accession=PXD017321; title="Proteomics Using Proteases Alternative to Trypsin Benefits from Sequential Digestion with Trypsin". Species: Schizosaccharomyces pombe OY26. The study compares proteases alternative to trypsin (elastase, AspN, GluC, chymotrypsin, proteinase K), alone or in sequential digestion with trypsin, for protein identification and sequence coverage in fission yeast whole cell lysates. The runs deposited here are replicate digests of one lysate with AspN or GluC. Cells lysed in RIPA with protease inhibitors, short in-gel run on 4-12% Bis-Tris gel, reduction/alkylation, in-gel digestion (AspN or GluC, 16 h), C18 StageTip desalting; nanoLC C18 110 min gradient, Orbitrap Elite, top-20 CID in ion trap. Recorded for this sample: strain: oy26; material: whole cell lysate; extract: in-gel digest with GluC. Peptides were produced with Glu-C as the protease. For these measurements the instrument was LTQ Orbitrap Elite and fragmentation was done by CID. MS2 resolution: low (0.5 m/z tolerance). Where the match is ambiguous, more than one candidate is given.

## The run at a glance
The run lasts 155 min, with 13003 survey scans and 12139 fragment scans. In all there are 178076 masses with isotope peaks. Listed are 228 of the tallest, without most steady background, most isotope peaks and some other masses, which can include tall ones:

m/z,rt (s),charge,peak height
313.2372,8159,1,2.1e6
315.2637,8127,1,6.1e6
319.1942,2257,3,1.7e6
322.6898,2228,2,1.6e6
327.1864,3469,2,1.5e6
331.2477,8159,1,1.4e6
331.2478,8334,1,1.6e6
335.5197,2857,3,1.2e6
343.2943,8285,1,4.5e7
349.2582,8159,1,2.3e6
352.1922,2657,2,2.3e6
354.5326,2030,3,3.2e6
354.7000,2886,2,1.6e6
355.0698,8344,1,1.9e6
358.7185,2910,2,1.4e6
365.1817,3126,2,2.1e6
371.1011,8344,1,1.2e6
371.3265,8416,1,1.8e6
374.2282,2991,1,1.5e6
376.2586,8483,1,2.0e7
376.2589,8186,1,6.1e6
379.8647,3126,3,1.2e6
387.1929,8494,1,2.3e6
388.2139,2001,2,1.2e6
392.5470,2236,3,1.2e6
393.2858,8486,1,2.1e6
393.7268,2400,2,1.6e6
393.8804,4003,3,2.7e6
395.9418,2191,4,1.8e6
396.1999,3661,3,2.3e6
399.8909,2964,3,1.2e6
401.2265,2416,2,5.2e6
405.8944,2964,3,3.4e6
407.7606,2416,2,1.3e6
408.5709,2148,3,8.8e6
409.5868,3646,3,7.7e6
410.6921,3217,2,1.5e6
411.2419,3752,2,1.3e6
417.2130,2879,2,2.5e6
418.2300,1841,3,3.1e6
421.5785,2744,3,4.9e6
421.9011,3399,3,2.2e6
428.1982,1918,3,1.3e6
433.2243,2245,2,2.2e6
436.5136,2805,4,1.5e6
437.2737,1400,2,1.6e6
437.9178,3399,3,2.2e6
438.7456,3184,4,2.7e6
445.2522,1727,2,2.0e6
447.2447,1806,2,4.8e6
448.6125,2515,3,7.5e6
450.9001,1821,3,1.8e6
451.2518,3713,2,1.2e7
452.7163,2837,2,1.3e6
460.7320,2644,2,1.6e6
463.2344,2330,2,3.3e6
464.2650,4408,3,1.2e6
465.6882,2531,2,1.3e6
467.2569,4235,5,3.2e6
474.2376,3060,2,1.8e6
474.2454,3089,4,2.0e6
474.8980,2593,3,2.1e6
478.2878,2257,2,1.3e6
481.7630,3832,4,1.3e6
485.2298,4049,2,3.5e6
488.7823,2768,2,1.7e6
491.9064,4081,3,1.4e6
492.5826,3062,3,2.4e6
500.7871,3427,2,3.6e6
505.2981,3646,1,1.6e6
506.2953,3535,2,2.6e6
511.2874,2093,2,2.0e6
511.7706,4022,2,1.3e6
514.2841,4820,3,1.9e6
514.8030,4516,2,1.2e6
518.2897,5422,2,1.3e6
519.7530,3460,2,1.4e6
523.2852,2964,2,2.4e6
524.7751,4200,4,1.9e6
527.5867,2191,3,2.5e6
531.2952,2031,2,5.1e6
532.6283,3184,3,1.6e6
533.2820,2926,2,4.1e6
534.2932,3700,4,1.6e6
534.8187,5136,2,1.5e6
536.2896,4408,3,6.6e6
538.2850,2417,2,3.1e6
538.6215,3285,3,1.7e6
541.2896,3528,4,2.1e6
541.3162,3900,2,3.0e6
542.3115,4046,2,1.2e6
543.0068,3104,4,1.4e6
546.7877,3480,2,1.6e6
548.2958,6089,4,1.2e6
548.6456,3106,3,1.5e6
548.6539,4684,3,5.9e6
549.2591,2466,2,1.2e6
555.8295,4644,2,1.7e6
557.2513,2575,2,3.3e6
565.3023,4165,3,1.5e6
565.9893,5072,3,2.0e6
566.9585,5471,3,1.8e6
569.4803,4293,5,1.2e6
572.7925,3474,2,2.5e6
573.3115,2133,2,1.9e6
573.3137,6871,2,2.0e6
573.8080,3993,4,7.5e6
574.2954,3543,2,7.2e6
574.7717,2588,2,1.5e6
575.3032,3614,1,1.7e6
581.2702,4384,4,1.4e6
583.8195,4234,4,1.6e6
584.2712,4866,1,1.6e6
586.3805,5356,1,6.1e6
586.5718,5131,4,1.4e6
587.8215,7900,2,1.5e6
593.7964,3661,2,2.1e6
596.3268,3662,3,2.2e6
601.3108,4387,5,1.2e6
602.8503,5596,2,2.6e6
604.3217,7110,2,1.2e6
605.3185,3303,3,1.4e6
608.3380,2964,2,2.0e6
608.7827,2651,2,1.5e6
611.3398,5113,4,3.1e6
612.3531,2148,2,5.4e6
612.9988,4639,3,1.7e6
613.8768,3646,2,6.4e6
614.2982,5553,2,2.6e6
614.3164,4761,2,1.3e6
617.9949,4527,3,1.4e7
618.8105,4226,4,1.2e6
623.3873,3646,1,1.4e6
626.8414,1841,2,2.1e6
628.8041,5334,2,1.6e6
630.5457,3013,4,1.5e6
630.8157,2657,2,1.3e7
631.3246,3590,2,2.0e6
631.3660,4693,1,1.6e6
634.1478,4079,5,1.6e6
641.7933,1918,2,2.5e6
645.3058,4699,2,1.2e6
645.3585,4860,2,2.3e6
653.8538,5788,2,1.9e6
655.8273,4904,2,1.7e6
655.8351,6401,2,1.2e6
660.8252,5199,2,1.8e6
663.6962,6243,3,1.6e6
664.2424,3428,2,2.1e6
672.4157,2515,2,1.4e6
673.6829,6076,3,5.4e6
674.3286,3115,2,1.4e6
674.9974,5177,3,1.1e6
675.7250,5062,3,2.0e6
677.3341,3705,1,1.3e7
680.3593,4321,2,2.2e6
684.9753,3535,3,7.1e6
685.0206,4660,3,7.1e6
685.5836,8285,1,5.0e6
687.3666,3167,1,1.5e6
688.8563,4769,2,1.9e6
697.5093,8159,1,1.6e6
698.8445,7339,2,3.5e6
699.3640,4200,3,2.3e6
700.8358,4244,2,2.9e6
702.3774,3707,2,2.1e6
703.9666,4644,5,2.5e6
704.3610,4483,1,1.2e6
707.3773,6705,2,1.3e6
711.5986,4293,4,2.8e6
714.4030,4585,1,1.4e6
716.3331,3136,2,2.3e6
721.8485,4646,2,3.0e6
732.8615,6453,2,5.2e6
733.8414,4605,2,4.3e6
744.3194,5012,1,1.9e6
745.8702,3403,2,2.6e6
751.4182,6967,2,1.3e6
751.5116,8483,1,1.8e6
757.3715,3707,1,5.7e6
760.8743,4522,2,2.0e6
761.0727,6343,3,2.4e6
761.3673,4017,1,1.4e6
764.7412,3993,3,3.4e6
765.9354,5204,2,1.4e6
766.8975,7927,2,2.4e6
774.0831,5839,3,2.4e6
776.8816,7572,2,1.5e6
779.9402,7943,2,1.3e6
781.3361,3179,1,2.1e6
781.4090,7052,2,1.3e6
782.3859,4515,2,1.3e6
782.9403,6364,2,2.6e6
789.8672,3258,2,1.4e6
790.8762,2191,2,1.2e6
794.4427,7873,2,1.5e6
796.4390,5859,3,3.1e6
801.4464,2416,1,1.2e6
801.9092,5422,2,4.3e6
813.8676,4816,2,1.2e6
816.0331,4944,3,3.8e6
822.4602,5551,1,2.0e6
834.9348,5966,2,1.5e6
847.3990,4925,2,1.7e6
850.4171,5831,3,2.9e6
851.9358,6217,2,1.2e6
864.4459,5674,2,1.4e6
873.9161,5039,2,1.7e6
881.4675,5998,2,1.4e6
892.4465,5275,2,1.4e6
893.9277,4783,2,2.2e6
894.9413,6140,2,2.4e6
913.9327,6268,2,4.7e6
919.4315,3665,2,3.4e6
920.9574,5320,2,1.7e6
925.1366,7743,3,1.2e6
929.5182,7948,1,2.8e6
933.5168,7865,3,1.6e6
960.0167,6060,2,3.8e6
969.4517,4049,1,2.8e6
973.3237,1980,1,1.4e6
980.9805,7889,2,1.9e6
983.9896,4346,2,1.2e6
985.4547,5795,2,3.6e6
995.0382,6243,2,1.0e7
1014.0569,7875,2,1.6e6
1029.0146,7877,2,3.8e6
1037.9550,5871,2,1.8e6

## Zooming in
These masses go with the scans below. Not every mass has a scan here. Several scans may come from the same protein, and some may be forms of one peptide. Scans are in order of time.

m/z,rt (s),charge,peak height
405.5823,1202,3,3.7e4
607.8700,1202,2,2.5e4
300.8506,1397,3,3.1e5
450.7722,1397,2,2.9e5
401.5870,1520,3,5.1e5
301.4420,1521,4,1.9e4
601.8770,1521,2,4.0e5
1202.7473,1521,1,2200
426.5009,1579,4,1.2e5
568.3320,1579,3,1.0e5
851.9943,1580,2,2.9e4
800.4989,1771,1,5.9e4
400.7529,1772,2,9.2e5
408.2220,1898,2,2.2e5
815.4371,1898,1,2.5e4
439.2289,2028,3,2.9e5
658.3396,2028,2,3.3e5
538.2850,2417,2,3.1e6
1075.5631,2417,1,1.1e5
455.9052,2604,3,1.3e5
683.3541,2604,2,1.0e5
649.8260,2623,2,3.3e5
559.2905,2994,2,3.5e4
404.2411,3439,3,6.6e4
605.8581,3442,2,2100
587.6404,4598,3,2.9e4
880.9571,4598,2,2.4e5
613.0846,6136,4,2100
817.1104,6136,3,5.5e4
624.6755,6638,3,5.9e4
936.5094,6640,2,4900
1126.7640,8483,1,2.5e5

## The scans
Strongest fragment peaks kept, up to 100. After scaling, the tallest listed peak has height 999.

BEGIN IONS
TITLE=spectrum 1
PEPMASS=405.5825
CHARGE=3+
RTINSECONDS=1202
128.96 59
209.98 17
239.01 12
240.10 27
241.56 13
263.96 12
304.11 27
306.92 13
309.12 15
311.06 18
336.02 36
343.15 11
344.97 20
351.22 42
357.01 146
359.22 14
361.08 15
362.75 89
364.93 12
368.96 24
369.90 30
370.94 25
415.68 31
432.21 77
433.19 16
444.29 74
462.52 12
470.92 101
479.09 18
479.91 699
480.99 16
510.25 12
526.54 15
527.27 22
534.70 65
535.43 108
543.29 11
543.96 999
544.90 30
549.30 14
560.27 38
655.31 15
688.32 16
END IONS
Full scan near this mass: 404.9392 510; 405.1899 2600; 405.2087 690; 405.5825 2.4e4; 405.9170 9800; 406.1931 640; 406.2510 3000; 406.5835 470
Putative peptide: KKAAQQKKRE
Assignment confidence: very high, 99%
Peaks accounted for: {"b2++": 128.96, "b2-NH3": 240.10, "y2": 304.11, "y5++": 344.97, "y9-H2O+++ or b9+++": 357.01, "y9+++": 362.75, "y3": 432.21, "y3 isotope": 433.19, "y7++": 444.29, "y8-H2O++": 470.92, "y8++": 479.91, "b5": 527.27, "y9++": 543.96, "y4": 560.27}

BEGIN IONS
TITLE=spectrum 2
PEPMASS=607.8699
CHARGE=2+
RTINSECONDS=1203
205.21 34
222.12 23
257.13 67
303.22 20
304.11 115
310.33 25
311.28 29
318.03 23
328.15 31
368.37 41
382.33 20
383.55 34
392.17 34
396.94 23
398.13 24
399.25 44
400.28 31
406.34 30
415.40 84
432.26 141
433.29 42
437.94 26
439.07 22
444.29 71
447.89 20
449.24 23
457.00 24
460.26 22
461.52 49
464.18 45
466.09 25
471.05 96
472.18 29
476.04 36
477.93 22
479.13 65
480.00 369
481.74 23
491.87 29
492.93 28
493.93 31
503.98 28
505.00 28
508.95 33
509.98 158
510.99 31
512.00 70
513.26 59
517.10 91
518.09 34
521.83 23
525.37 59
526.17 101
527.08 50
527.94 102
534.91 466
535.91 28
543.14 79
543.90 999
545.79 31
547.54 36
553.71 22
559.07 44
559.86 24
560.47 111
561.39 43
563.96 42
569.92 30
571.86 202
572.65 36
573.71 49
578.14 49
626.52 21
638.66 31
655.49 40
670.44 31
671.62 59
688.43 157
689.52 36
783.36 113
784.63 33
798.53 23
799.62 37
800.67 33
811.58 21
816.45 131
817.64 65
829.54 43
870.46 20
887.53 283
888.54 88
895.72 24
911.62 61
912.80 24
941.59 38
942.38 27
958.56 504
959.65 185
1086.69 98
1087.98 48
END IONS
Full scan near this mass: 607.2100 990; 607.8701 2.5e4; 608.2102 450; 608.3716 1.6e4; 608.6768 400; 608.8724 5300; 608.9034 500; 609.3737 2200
Same neutral mass as scan 1, in a different charge state and at about the same time. The peaks in common include that scan's y2, y3, y4, y8++ and y9++.
Putative peptide: KKAAQQKKRE
Assignment confidence: very high, 99%
Peaks accounted for: {"b2": 257.13, "y2": 304.11, "b3-H2O": 310.33, "b3-NH3": 311.28, "b4-NH3": 382.33, "b4": 399.25, "y3": 432.26, "y3 isotope": 433.29, "y8++": 480.00, "y9++": 543.90, "y4": 560.47, "y4 isotope": 561.39, "b6": 655.49, "y5-H2O": 670.44, "y5": 688.43, "y5 isotope": 689.52, "b7": 783.36, "y6-H2O": 798.53, "y6": 816.45, "y6 isotope": 817.64, "y7-NH3": 870.46, "y7": 887.53, "y7 isotope": 888.54, "b8": 911.62, "b8 isotope": 912.80, "y8": 958.56, "y8 isotope": 959.65, "y9": 1086.69}

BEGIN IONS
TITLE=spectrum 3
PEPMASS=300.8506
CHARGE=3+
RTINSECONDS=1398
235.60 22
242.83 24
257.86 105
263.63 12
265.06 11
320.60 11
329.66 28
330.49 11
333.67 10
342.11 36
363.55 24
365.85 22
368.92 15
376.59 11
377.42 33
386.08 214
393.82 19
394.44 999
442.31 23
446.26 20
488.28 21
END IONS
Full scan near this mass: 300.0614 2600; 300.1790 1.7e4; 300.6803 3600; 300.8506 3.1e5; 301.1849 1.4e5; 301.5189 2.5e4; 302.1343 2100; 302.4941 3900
Putative peptide: LGRKARAE
Assignment confidence: very high, 99%
Peaks accounted for: {"y6++": 365.85, "b7++": 377.42, "y7-NH3++": 386.08, "y7++": 394.44}

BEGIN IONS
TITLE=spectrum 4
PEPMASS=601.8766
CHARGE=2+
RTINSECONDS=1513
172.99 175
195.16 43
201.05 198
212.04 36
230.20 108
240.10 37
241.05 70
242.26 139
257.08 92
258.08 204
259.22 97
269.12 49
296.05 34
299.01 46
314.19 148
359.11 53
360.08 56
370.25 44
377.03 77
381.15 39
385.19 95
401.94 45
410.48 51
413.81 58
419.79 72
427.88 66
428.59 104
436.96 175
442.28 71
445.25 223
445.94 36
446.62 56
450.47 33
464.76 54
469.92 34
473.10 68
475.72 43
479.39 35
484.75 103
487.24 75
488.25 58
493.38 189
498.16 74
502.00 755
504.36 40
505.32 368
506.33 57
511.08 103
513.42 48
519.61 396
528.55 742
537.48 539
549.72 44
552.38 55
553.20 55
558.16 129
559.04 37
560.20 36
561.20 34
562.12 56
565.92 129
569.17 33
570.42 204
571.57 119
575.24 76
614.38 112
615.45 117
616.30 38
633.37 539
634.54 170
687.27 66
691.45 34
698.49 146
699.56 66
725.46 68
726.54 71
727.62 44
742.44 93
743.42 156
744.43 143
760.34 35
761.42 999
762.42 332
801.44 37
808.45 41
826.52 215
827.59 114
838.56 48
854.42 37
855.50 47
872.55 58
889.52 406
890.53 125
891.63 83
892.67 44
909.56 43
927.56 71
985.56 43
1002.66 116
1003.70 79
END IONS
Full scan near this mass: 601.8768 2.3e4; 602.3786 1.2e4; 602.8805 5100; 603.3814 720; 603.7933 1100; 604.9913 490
Putative peptide: SLLKKKKTQE
Assignment confidence: very high, 99%
Peaks accounted for: {"a2": 172.99, "b2": 201.05, "y2-H2O": 258.08, "b3": 314.19, "y3-H2O": 359.11, "b4": 442.28, "y7++": 445.25, "y4-H2O": 487.24, "y8++": 502.00, "y4": 505.32, "y4 isotope": 506.33, "b9++": 528.55, "b5-H2O": 552.38, "b5": 570.42, "y5": 633.37, "y5 isotope": 634.54, "b6": 698.49, "b6 isotope": 699.56, "y6-H2O": 743.42, "y6": 761.42, "y6 isotope": 762.42, "b7": 826.52, "b7 isotope": 827.59, "y7-NH3": 872.55, "y7": 889.52, "y7 isotope": 890.53, "b8-H2O": 909.56, "b8": 927.56, "y8-NH3": 985.56, "y8": 1002.66, "y8 isotope": 1003.70}

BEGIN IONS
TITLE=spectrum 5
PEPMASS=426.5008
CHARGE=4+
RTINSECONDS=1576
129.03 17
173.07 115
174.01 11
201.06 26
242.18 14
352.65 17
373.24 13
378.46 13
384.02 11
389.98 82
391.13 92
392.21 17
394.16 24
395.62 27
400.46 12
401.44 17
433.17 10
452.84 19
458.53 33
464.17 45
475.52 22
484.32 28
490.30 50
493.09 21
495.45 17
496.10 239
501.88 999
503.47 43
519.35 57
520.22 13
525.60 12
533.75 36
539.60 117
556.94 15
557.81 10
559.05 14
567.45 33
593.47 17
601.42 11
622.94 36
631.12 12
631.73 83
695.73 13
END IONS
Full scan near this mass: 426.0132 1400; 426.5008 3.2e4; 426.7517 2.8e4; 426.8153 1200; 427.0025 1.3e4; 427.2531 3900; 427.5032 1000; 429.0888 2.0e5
Putative peptide: SLLKKKKTQEQSRE
Assignment confidence: very high, 99%
Peaks accounted for: {"a2": 173.07, "b2": 201.06, "b10-NH3+++ or b10-H2O+++": 389.98, "y3": 391.13, "y3 isotope": 392.21, "y12+++": 501.88, "y8++": 503.47, "y13+++": 539.60, "y9++": 567.45, "y10++": 631.73}

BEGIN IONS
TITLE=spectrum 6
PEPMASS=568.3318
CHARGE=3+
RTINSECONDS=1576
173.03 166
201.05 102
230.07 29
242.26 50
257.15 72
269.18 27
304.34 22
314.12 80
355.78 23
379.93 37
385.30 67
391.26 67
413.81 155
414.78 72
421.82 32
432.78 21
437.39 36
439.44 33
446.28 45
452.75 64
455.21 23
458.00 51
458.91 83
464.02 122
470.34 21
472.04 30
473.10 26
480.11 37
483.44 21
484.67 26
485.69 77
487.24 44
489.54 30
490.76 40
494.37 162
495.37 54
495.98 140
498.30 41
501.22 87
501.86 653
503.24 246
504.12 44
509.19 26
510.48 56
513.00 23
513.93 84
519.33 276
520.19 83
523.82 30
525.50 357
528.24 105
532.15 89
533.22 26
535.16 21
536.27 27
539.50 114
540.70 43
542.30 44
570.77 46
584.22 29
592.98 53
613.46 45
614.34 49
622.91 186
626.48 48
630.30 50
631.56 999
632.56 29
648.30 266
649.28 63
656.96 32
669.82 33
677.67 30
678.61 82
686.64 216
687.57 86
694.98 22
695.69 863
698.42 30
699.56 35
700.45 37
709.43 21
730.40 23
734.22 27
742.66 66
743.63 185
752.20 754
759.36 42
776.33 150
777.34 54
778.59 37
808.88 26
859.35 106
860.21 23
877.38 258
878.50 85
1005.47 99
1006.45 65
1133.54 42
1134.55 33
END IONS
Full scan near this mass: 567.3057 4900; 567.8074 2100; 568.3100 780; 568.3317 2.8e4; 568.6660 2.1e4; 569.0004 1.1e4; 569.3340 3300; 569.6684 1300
Same neutral mass as scan 5, in a different charge state and at about the same time. The peaks in common include that scan's b2, y3, y8++, y10++, y12+++ and y13+++.
Putative peptide: SLLKKKKTQEQSRE
Assignment confidence: very high, 99%
Peaks accounted for: {"a2": 173.03, "b2": 201.05, "b3": 314.12, "y3": 391.26, "b7++": 413.81, "y11+++ or b8++": 464.02, "y8-H2O++": 494.37, "y4-H2O": 501.22, "y12+++": 501.86, "y8++": 503.24, "y4 or b9-H2O++": 519.33, "b9++": 528.24, "y13+++": 539.50, "y5-H2O": 630.30, "y10++": 631.56, "y5": 648.30, "y5 isotope": 649.28, "b11++": 656.96, "y11++": 695.69, "b6": 698.42, "b12++": 700.45, "y12++": 752.20, "y6-NH3": 759.36, "y6": 776.33, "y6 isotope": 777.34, "y7-H2O": 859.35, "y7-H2O isotope": 860.21, "y7": 877.38, "y7 isotope": 878.50, "y8": 1005.47, "y8 isotope": 1006.45, "y9": 1133.54, "y9 isotope": 1134.55}

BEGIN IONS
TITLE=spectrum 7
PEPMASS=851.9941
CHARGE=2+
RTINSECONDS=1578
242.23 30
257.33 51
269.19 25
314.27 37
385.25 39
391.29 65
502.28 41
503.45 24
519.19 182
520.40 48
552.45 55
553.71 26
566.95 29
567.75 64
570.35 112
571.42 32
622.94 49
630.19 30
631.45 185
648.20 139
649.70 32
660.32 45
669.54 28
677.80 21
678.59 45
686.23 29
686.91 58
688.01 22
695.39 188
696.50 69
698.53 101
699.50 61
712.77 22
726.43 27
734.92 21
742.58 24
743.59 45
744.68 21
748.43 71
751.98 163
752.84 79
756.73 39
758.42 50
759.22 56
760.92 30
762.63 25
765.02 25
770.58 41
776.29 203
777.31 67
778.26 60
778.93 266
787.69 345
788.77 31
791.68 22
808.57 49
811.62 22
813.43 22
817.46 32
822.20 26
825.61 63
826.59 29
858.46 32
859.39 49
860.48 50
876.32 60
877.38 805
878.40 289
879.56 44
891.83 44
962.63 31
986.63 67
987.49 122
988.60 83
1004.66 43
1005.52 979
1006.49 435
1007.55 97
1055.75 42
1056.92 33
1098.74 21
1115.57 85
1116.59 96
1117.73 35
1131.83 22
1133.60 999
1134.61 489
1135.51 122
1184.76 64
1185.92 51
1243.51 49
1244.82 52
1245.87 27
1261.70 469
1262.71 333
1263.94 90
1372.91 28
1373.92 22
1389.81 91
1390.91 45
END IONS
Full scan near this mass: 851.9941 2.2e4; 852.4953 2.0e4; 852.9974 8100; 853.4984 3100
Same neutral mass as scan 6, in a different charge state and at about the same time. Recurring here: that scan's y5, y6, y7, y8, y9, y10++, y11++ and y12++.
Putative peptide: SLLKKKKTQEQSRE
Assignment confidence: very high, 99%
Peaks accounted for: {"b3": 314.27, "y3": 391.29, "y4-NH3": 502.28, "y4": 519.19, "b5-H2O": 552.45, "b5": 570.35, "b5 isotope": 571.42, "y10++": 631.45, "y5": 648.20, "y11++": 695.39, "b6": 698.53, "y12++": 751.98, "y6-H2O": 758.42, "y6": 776.29, "y6 isotope": 777.31, "b13++": 778.93, "b7": 826.59, "y7-H2O": 859.39, "y7": 877.38, "y7 isotope": 878.40, "y8-H2O": 987.49, "y8-H2O isotope": 988.60, "y8": 1005.52, "y8 isotope": 1006.49, "b9": 1055.75, "b9 isotope": 1056.92, "y9-H2O": 1115.57, "y9-NH3": 1116.59, "y9-NH3 isotope": 1117.73, "y9": 1133.60, "y9 isotope": 1134.61, "b10": 1184.76, "b10 isotope": 1185.92, "y10": 1261.70, "y10 isotope": 1262.71, "y11": 1389.81, "y11 isotope": 1390.91}

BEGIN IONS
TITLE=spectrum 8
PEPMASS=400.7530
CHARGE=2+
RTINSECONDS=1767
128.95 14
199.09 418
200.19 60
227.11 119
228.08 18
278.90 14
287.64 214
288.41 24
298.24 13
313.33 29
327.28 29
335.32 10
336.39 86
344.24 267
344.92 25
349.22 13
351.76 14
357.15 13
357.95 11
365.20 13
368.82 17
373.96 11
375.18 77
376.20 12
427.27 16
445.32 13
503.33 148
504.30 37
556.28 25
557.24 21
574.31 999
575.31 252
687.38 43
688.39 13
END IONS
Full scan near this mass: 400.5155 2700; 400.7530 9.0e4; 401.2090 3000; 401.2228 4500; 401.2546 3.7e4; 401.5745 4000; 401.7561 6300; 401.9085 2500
Putative peptide: LIAKRAE
Assignment confidence: very high, 98%
Peaks accounted for: {"a2": 199.09, "b2": 227.11, "y5++": 287.64, "b6++": 327.28, "y6++": 344.24, "y3": 375.18, "y3 isotope": 376.20, "y4": 503.33, "y4 isotope": 504.30, "y5-H2O": 556.28, "y5": 574.31, "y5 isotope": 575.31, "y6": 687.38, "y6 isotope": 688.39}

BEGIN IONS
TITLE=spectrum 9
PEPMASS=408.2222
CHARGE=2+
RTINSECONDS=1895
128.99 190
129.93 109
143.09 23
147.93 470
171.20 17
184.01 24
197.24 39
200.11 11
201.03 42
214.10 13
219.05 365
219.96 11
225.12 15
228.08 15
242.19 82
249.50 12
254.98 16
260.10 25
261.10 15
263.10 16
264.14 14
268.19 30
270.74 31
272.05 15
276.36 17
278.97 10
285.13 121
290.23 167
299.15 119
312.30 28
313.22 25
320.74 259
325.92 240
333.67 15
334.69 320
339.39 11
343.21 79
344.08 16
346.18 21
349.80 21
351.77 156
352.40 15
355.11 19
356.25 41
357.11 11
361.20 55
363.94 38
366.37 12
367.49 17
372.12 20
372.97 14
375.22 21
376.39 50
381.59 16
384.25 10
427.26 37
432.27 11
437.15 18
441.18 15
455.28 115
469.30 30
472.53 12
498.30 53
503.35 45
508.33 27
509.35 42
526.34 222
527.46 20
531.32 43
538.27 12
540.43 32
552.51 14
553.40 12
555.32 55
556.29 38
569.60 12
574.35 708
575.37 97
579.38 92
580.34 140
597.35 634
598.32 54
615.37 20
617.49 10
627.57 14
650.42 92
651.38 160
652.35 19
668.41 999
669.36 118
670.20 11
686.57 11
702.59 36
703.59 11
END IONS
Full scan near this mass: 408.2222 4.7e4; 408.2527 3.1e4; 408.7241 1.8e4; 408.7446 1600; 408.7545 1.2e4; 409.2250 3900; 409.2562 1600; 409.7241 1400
Putative peptide: QRVAAAAE
Assignment confidence: very high, 99%
Peaks accounted for: {"y1": 147.93, "y2-H2O": 201.03, "y2": 219.05, "b2-NH3": 268.19, "b2": 285.13, "y3": 290.23, "b6++": 299.15, "b7++": 334.69, "y4-H2O": 343.21, "a3": 356.25, "y4": 361.20, "a4": 427.26, "b4": 455.28, "a5": 498.30, "b5-H2O": 508.33, "b5-NH3": 509.35, "b5": 526.34, "b5 isotope": 527.46, "y6": 531.32, "b6-H2O": 579.38, "b6-NH3": 580.34, "b6": 597.35, "b6 isotope": 598.32, "b7-H2O": 650.42, "b7-NH3": 651.38, "b7-NH3 isotope": 652.35, "b7": 668.41}

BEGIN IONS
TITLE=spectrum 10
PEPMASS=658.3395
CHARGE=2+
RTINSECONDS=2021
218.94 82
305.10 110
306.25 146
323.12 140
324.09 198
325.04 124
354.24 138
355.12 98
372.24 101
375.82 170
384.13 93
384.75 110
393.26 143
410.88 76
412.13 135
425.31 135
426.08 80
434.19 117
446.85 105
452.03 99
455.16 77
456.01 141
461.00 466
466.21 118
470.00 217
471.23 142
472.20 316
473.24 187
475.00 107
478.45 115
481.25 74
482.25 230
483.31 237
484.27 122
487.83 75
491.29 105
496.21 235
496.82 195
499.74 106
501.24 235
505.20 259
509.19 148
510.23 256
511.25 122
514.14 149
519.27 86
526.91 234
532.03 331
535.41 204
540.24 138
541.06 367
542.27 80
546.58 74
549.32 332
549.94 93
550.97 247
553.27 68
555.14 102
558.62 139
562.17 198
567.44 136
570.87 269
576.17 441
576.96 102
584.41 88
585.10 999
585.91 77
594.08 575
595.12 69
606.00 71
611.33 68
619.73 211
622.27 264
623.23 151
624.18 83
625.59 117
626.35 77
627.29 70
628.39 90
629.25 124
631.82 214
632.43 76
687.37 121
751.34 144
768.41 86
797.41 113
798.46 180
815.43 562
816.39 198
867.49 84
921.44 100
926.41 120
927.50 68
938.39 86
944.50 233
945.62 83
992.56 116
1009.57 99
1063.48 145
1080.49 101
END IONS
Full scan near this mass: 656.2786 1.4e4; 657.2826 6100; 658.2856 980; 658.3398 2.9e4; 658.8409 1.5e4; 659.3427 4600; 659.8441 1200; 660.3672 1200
Relative to scan 9, the neutral mass is about 500.23 Da heavier. Recurring here: scan 9's y2. Moved by the same mass, divided by the ion's charge: scan 9's b6++ to 549.32 (b10++ here), b7++ to 585.10 (b11++ here).
Putative peptide: QSREQRVAAAAE
Assignment confidence: very high, 99%
Peaks accounted for: {"y2": 218.94, "b3-H2O": 354.24, "b3": 372.24, "b4-H2O": 483.31, "b4": 501.24, "b10++": 549.32, "y10++": 550.97, "b11++": 585.10, "y11++": 594.08, "b5-H2O": 611.33, "b5": 629.25, "y7": 687.37, "b6-NH3": 768.41, "y8": 815.43, "y8 isotope": 816.39, "b7-NH3": 867.49, "y9": 944.50, "y9 isotope": 945.62, "b9-NH3": 1009.57}

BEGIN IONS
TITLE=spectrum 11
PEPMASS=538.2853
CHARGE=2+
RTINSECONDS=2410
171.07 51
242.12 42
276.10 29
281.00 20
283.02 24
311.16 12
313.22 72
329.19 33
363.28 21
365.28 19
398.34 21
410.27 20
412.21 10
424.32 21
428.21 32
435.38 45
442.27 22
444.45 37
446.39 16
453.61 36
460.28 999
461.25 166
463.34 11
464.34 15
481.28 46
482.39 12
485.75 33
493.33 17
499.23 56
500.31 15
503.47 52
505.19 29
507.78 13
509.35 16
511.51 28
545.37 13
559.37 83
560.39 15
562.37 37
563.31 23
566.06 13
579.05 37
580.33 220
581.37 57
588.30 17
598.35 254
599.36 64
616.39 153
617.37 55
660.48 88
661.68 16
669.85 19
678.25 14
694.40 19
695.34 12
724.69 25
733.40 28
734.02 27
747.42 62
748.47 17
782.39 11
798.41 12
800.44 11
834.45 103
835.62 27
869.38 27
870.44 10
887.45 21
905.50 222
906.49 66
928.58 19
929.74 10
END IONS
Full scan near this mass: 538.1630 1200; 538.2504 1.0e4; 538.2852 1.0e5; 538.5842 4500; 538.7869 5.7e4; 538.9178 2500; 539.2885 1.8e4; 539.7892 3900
Putative peptide: AVASSTVPSKE
Assignment confidence: very high, 99%
Peaks accounted for: {"b2": 171.07, "b3": 242.12, "y2": 276.10, "b4": 329.19, "y3": 363.28, "y4-H2O": 442.27, "y4": 460.28, "y4 isotope": 461.25, "b6-H2O": 499.23, "b6-H2O isotope": 500.31, "y5": 559.37, "y5 isotope": 560.39, "b7-H2O": 598.35, "b7-H2O isotope": 599.36, "b7": 616.39, "b7 isotope": 617.37, "y6": 660.48, "y6 isotope": 661.68, "y7": 747.42, "y7 isotope": 748.47, "y8": 834.45, "y8 isotope": 835.62, "y9-H2O": 887.45, "y9": 905.50, "y9 isotope": 906.49}

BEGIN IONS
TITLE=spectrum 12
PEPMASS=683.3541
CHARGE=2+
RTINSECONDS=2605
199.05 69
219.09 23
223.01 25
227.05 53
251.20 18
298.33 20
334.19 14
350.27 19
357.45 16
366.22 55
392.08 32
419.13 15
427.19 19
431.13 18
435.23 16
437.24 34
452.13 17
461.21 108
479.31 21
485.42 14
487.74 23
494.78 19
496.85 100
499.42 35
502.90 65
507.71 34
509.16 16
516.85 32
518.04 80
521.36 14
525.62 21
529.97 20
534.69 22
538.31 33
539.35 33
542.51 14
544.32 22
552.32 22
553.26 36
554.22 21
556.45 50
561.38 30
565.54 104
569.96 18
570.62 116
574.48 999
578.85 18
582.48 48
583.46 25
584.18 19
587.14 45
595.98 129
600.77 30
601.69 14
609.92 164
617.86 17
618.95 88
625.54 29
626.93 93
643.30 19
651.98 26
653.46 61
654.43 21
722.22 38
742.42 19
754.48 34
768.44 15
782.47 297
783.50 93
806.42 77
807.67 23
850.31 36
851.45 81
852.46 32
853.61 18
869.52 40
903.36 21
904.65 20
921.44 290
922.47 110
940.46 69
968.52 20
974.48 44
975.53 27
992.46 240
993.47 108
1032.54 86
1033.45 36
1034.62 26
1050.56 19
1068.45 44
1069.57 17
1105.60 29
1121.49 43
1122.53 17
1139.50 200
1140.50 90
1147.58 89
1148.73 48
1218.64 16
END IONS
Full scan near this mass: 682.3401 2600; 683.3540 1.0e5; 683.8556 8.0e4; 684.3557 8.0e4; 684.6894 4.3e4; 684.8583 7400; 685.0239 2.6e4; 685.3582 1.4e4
Relative to scan 8, this peptide measures about 565.20 Da heavier. The peaks in common include scan 8's b2. Moved by the same mass, divided by the ion's charge: scan 8's b6++ to 609.92 (b11++ here), y3 to 940.46 (y8 here), y4 to 1068.45 (y9 here), y5 to 1139.50 (y10 here), y5++ to 570.62 (y10++ here).
Putative peptide: LIAKRAESYDAE
Assignment confidence: very high, 99%
Peaks accounted for: {"y2": 219.09, "b2": 227.05, "y9++": 534.69, "y10++": 570.62, "b10++": 574.48, "b5": 582.48, "y5": 584.18, "b11++": 609.92, "y11++": 626.93, "b6": 653.46, "b6 isotope": 654.43, "a7": 754.48, "b7": 782.47, "b7 isotope": 783.50, "b8-H2O": 851.45, "b8": 869.52, "y8": 940.46, "b9": 1032.54, "b9 isotope": 1033.45, "y9": 1068.45, "y9 isotope": 1069.57, "y10-H2O": 1121.49, "y10": 1139.50, "y10 isotope": 1140.50, "b10": 1147.58, "b10 isotope": 1148.73, "b11": 1218.64}

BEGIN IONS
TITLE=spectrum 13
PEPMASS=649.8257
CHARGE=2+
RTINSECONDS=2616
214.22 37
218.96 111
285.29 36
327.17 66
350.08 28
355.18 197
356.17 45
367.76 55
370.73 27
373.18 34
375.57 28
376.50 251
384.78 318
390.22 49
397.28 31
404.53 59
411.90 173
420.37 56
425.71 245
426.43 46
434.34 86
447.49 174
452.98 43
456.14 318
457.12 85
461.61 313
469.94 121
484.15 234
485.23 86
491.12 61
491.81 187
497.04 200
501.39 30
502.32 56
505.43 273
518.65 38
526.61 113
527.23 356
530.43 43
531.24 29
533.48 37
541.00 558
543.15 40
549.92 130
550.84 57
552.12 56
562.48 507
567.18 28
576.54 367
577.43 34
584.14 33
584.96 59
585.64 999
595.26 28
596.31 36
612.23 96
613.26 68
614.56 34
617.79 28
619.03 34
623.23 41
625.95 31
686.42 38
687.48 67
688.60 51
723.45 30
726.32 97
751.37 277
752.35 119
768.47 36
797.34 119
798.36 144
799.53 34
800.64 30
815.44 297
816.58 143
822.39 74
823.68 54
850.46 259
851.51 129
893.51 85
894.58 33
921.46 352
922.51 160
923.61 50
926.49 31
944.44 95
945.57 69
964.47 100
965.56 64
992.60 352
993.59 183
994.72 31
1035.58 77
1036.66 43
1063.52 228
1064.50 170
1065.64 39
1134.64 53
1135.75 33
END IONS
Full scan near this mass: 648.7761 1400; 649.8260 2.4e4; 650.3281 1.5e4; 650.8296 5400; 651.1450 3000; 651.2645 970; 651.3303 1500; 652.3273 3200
Compared with scan 10, the neutral mass is about 17.03 Da lighter. Shared peaks include that scan's y2, y7, y8 and y9. Moved by the same mass, divided by the ion's charge: that scan's b3 to 355.18, b4 to 484.15, b5 to 612.23, b10++ to 541.00, b11++ to 576.54.
Putative peptide: [Gln->pyro-Glu]-QSREQRVAAAAE
Assignment confidence: very high, 99%
Peaks accounted for: {"y2": 218.96, "a3": 327.17, "b3": 355.18, "b3 isotope": 356.17, "b6++": 384.78, "b7++": 434.34, "a4": 456.14, "b8++": 469.94, "b4": 484.15, "b4 isotope": 485.23, "b9++": 505.43, "b10++": 541.00, "b11++": 576.54, "b5-NH3": 595.26, "b5": 612.23, "y7": 687.48, "b6-NH3": 751.37, "b6-NH3 isotope": 752.35, "b6": 768.47, "y8-H2O": 797.34, "y8-NH3": 798.36, "y8-NH3 isotope": 799.53, "y8": 815.44, "y8 isotope": 816.58, "b7-NH3": 850.46, "b7-NH3 isotope": 851.51, "b8-NH3": 921.46, "b8-NH3 isotope": 922.51, "y9-H2O": 926.49, "y9": 944.44, "y9 isotope": 945.57, "b10-NH3": 1063.52, "b10-NH3 isotope": 1064.50, "b11-NH3": 1134.64, "b11-NH3 isotope": 1135.75}

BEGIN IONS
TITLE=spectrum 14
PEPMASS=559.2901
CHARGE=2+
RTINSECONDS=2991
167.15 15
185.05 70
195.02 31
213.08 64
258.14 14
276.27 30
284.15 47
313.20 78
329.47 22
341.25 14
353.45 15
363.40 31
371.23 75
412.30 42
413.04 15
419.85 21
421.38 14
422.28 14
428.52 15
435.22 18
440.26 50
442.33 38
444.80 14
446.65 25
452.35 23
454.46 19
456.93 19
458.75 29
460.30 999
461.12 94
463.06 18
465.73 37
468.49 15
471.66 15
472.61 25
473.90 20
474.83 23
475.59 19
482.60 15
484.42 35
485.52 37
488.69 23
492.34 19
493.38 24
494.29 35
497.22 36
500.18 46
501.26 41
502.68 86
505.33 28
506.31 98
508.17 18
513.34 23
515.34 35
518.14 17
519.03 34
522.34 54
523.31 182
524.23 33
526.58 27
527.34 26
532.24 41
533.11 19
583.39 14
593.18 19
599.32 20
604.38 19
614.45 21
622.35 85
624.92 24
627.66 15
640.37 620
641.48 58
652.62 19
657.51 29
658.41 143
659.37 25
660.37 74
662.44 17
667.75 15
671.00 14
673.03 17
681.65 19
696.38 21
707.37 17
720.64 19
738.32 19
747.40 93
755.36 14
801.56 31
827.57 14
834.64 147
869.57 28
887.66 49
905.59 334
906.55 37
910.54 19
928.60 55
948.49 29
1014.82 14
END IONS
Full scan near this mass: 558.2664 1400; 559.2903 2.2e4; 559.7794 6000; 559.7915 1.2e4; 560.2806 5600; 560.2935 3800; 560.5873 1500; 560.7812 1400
Compared with scan 11, the neutral mass is about 42.01 Da heavier. Recurring here: scan 11's y2, y4, y6, y7, y8 and y9. Moved by the same mass: scan 11's b2 to 213.08, b3 to 284.15, b4 to 371.23, b7 to 658.41.
Putative peptide: [Acetyl]-AVASSTVPSKE
Assignment confidence: very high, 99%
Peaks accounted for: {"b2": 213.08, "y2": 276.27, "b3": 284.15, "b4": 371.23, "b5-H2O": 440.26, "y4-H2O": 442.33, "y4": 460.30, "y4 isotope": 461.12, "y10++": 502.68, "b7-H2O": 640.37, "b7-H2O isotope": 641.48, "b7": 658.41, "b7 isotope": 659.37, "y6": 660.37, "y7": 747.40, "y8": 834.64, "y9": 905.59, "y9 isotope": 906.55}

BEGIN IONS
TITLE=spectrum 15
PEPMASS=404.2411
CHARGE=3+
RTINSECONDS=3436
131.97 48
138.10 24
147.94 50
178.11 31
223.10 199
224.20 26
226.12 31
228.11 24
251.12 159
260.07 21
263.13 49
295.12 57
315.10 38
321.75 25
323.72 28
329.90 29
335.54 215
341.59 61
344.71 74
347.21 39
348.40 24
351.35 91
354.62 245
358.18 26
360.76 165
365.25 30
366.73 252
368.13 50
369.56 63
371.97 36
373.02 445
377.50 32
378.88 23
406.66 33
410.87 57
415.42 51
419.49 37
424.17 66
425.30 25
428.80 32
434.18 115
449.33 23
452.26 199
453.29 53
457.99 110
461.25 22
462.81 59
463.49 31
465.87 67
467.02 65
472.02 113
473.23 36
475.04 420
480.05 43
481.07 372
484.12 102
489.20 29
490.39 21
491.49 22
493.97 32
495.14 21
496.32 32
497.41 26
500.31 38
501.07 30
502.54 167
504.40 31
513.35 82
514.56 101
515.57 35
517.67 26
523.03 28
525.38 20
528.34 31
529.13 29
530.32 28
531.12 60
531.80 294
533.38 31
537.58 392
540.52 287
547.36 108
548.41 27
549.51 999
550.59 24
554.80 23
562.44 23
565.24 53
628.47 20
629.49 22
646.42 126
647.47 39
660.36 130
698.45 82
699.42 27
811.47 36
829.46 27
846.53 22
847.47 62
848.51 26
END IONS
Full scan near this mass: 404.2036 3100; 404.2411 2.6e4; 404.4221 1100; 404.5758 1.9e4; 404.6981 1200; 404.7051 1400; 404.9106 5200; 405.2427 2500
Putative peptide: HINSLVRKML
Assignment confidence: very high, 99%
Peaks accounted for: {"a2": 223.10, "b2": 251.12, "y2": 263.13, "b9+++": 360.76, "b3": 365.25, "b4-H2O": 434.18, "b4": 452.26, "b4 isotope": 453.29, "y8-H2O++": 472.02, "b8++": 475.04, "y8++": 481.07, "b9-NH3++ or b9-H2O++": 531.80, "y9++": 537.58, "b9++": 540.52, "y4": 547.36, "y4 isotope": 548.41, "b5": 565.24, "y5": 646.42, "y5 isotope": 647.47, "y7": 846.53}

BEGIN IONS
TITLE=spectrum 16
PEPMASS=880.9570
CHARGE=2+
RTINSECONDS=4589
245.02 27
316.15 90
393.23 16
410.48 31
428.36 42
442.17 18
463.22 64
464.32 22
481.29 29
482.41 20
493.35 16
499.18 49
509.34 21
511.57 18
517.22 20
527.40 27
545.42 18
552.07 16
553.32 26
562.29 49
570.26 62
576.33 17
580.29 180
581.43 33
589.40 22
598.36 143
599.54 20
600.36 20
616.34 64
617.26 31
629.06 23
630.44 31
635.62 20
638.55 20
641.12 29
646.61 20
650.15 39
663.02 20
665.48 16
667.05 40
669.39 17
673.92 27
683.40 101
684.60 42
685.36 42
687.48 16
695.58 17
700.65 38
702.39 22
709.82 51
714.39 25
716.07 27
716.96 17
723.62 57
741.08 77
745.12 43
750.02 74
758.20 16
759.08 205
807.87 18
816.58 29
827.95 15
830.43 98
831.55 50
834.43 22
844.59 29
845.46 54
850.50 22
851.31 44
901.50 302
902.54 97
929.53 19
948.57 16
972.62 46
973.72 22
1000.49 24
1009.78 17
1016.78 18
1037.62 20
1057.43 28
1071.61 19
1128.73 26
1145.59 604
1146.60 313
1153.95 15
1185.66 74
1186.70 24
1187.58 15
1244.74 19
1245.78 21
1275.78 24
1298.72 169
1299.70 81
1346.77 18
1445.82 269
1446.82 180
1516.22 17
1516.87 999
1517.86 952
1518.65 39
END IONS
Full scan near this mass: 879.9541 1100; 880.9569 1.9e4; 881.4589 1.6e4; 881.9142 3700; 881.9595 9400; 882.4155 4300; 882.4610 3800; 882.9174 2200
Putative peptide: AVASSTVPSKEQIFAPE
Assignment confidence: very high, 99%
Peaks accounted for: {"y2": 245.02, "y3": 316.15, "y4": 463.22, "y4 isotope": 464.32, "y8++": 481.29, "b6-H2O": 499.18, "b6": 517.22, "y5": 576.33, "b7-H2O": 598.36, "b7-H2O isotope": 599.54, "b7": 616.34, "b7 isotope": 617.26, "b15++": 759.08, "y16++": 845.46, "b11": 1057.43, "y10": 1145.59, "y10 isotope": 1146.60, "b12": 1185.66, "b12 isotope": 1186.70, "b13": 1298.72, "b13 isotope": 1299.70, "b14": 1445.82, "b14 isotope": 1446.82, "b15": 1516.87, "b15 isotope": 1517.86}

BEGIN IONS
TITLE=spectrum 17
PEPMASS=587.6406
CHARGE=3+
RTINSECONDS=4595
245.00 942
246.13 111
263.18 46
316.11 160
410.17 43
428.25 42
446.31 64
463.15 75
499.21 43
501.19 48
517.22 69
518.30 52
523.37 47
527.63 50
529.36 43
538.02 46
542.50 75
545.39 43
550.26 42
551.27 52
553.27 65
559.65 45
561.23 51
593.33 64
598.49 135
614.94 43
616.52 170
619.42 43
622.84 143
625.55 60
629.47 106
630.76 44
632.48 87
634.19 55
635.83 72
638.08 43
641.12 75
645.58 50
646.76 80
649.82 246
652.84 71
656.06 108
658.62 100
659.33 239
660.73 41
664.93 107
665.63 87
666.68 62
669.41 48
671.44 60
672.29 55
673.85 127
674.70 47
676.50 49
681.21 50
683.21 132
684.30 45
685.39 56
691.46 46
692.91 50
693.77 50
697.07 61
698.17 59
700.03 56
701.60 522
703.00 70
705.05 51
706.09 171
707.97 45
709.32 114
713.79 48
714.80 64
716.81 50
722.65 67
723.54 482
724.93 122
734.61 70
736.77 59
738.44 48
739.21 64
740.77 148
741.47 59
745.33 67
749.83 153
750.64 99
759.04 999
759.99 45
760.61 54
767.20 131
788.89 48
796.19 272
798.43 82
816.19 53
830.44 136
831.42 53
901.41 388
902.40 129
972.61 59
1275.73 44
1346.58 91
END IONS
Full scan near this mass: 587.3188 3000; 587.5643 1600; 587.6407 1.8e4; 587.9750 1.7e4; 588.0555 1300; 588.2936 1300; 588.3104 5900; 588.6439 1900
The same neutral mass as scan 16, at another charge and at about the same time. Shared peaks include that scan's b6, b7, b15++, y2, y3 and y4.
Putative peptide: AVASSTVPSKEQIFAPE
Assignment confidence: very high, 99%
Peaks accounted for: {"y2": 245.00, "y3": 316.11, "y4": 463.15, "b6-H2O": 499.21, "b6": 517.22, "b11++": 529.36, "b12++": 593.33, "b7": 616.52, "y11++": 622.84, "b13++": 649.82, "y12++": 673.85, "y13++": 716.81, "b14++": 723.54, "b15-H2O++": 749.83, "b15++": 759.04, "y15++": 796.19, "b16-H2O++": 798.43}

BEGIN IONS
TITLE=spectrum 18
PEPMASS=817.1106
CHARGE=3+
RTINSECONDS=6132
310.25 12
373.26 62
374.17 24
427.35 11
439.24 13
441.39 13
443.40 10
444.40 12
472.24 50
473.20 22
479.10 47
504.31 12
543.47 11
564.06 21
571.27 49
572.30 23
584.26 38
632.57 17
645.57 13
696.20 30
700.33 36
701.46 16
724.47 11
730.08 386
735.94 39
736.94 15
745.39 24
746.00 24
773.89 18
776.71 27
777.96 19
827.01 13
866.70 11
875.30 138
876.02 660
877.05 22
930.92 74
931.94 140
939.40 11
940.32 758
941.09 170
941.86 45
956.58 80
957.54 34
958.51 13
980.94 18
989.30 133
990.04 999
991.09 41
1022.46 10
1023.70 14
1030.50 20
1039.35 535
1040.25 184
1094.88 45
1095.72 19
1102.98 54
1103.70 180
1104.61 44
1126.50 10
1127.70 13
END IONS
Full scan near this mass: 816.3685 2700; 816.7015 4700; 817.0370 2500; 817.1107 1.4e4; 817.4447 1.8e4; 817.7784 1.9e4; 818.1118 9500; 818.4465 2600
Putative peptide: MLQVVEPYVTYGIPNLKTVRE
Assignment confidence: very high, 99%
Peaks accounted for: {"b4": 472.24, "b4 isotope": 473.20, "y10++": 564.06, "b5": 571.27, "b5 isotope": 572.30, "b6": 700.33, "b6 isotope": 701.46, "y15++": 875.30, "y16-NH3++": 931.94, "y16++": 940.32, "y8": 956.58, "y8 isotope": 957.54, "y17++": 990.04, "y18++": 1039.35}

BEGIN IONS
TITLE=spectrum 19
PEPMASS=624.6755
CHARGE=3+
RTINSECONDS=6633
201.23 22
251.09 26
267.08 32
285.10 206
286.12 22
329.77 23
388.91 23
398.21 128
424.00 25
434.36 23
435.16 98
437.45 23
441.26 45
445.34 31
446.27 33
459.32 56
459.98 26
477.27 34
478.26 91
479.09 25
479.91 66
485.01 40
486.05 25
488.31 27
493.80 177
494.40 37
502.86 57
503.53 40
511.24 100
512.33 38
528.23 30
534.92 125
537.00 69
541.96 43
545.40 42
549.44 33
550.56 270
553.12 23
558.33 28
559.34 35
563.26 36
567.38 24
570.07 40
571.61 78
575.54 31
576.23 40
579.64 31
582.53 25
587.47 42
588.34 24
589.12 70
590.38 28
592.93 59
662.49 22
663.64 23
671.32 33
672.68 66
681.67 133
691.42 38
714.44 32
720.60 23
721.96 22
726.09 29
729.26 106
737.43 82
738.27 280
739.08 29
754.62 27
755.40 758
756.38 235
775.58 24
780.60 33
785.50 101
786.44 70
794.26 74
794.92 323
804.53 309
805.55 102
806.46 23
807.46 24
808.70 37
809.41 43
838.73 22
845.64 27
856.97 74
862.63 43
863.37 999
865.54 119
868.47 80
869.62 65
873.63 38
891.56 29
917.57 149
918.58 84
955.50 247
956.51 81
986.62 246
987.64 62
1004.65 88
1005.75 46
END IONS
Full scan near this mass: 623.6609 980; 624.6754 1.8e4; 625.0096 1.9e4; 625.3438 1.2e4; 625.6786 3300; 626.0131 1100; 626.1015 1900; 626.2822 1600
Putative peptide: AALGKYSILSIEDLIHE
Assignment confidence: very high, 99%
Peaks accounted for: {"y2": 285.10, "y3": 398.21, "b5": 441.26, "y8++": 478.26, "b10-H2O++": 493.80, "y4": 511.24, "y4 isotope": 512.33, "y9++": 534.92, "b11-H2O++": 550.56, "b13++": 681.67, "b7": 691.42, "b14++": 738.27, "y6": 755.40, "y6 isotope": 756.38, "b15-H2O++": 785.50, "b15++": 794.92, "b8": 804.53, "b8 isotope": 805.55, "b16++": 863.37, "y15++": 865.54, "y7": 868.47, "b9": 917.57, "b9 isotope": 918.58, "y8": 955.50, "y8 isotope": 956.51, "b10-H2O": 986.62, "b10-H2O isotope": 987.64, "b10": 1004.65, "b10 isotope": 1005.75}

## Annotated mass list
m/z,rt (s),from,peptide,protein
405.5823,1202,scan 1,KKAAQQKKRE,rpl701
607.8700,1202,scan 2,KKAAQQKKRE,rpl701
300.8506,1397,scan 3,LGRKARAE,rpl701
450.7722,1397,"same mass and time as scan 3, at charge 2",LGRKARAE,rpl701
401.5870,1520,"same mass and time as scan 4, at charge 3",SLLKKKKTQE,rpl701
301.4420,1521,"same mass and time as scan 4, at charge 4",SLLKKKKTQE,rpl701
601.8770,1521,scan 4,SLLKKKKTQE,rpl701
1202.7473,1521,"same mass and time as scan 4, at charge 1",SLLKKKKTQE,rpl701
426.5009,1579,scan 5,SLLKKKKTQEQSRE,rpl701
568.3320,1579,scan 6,SLLKKKKTQEQSRE,rpl701
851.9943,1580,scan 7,SLLKKKKTQEQSRE,rpl701
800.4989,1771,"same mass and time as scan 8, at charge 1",LIAKRAE,rpl701 (or a close relative)
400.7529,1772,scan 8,LIAKRAE,rpl701 (or a close relative)
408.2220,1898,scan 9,QRVAAAAE,rpl701
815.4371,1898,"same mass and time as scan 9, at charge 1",QRVAAAAE,rpl701
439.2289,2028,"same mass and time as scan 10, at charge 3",QSREQRVAAAAE,rpl701
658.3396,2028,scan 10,QSREQRVAAAAE,rpl701
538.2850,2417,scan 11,AVASSTVPSKE,rpl701
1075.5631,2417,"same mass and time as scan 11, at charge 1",AVASSTVPSKE,rpl701
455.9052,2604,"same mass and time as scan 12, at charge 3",LIAKRAESYDAE,rpl701
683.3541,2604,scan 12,LIAKRAESYDAE,rpl701
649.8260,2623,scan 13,[Gln->pyro-Glu]-QSREQRVAAAAE,rpl701
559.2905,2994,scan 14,[Acetyl]-AVASSTVPSKE,rpl701
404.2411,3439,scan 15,HINSLVRKML,rpl701
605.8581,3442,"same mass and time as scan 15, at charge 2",HINSLVRKML,rpl701
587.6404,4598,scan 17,AVASSTVPSKEQIFAPE,rpl701
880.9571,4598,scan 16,AVASSTVPSKEQIFAPE,rpl701
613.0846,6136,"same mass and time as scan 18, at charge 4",MLQVVEPYVTYGIPNLKTVRE,rpl701
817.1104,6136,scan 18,MLQVVEPYVTYGIPNLKTVRE,rpl701
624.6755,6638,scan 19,AALGKYSILSIEDLIHE,rpl701
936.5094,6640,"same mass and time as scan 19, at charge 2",AALGKYSILSIEDLIHE,rpl701
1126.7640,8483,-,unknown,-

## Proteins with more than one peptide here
- Scans 1, 2, 3, 4, 5, 6, 7, 8, 9, 10, 11, 12, 13, 14, 15, 16, 17, 18 and 19: 13 peptides of Large ribosomal subunit protein uL30C (rpl701, O60143). These scans cover residues 2-62, 73-80, 134-154, 179-195 and 242-251 of its 251 residues. 1 of the peptides could also come from a close relative.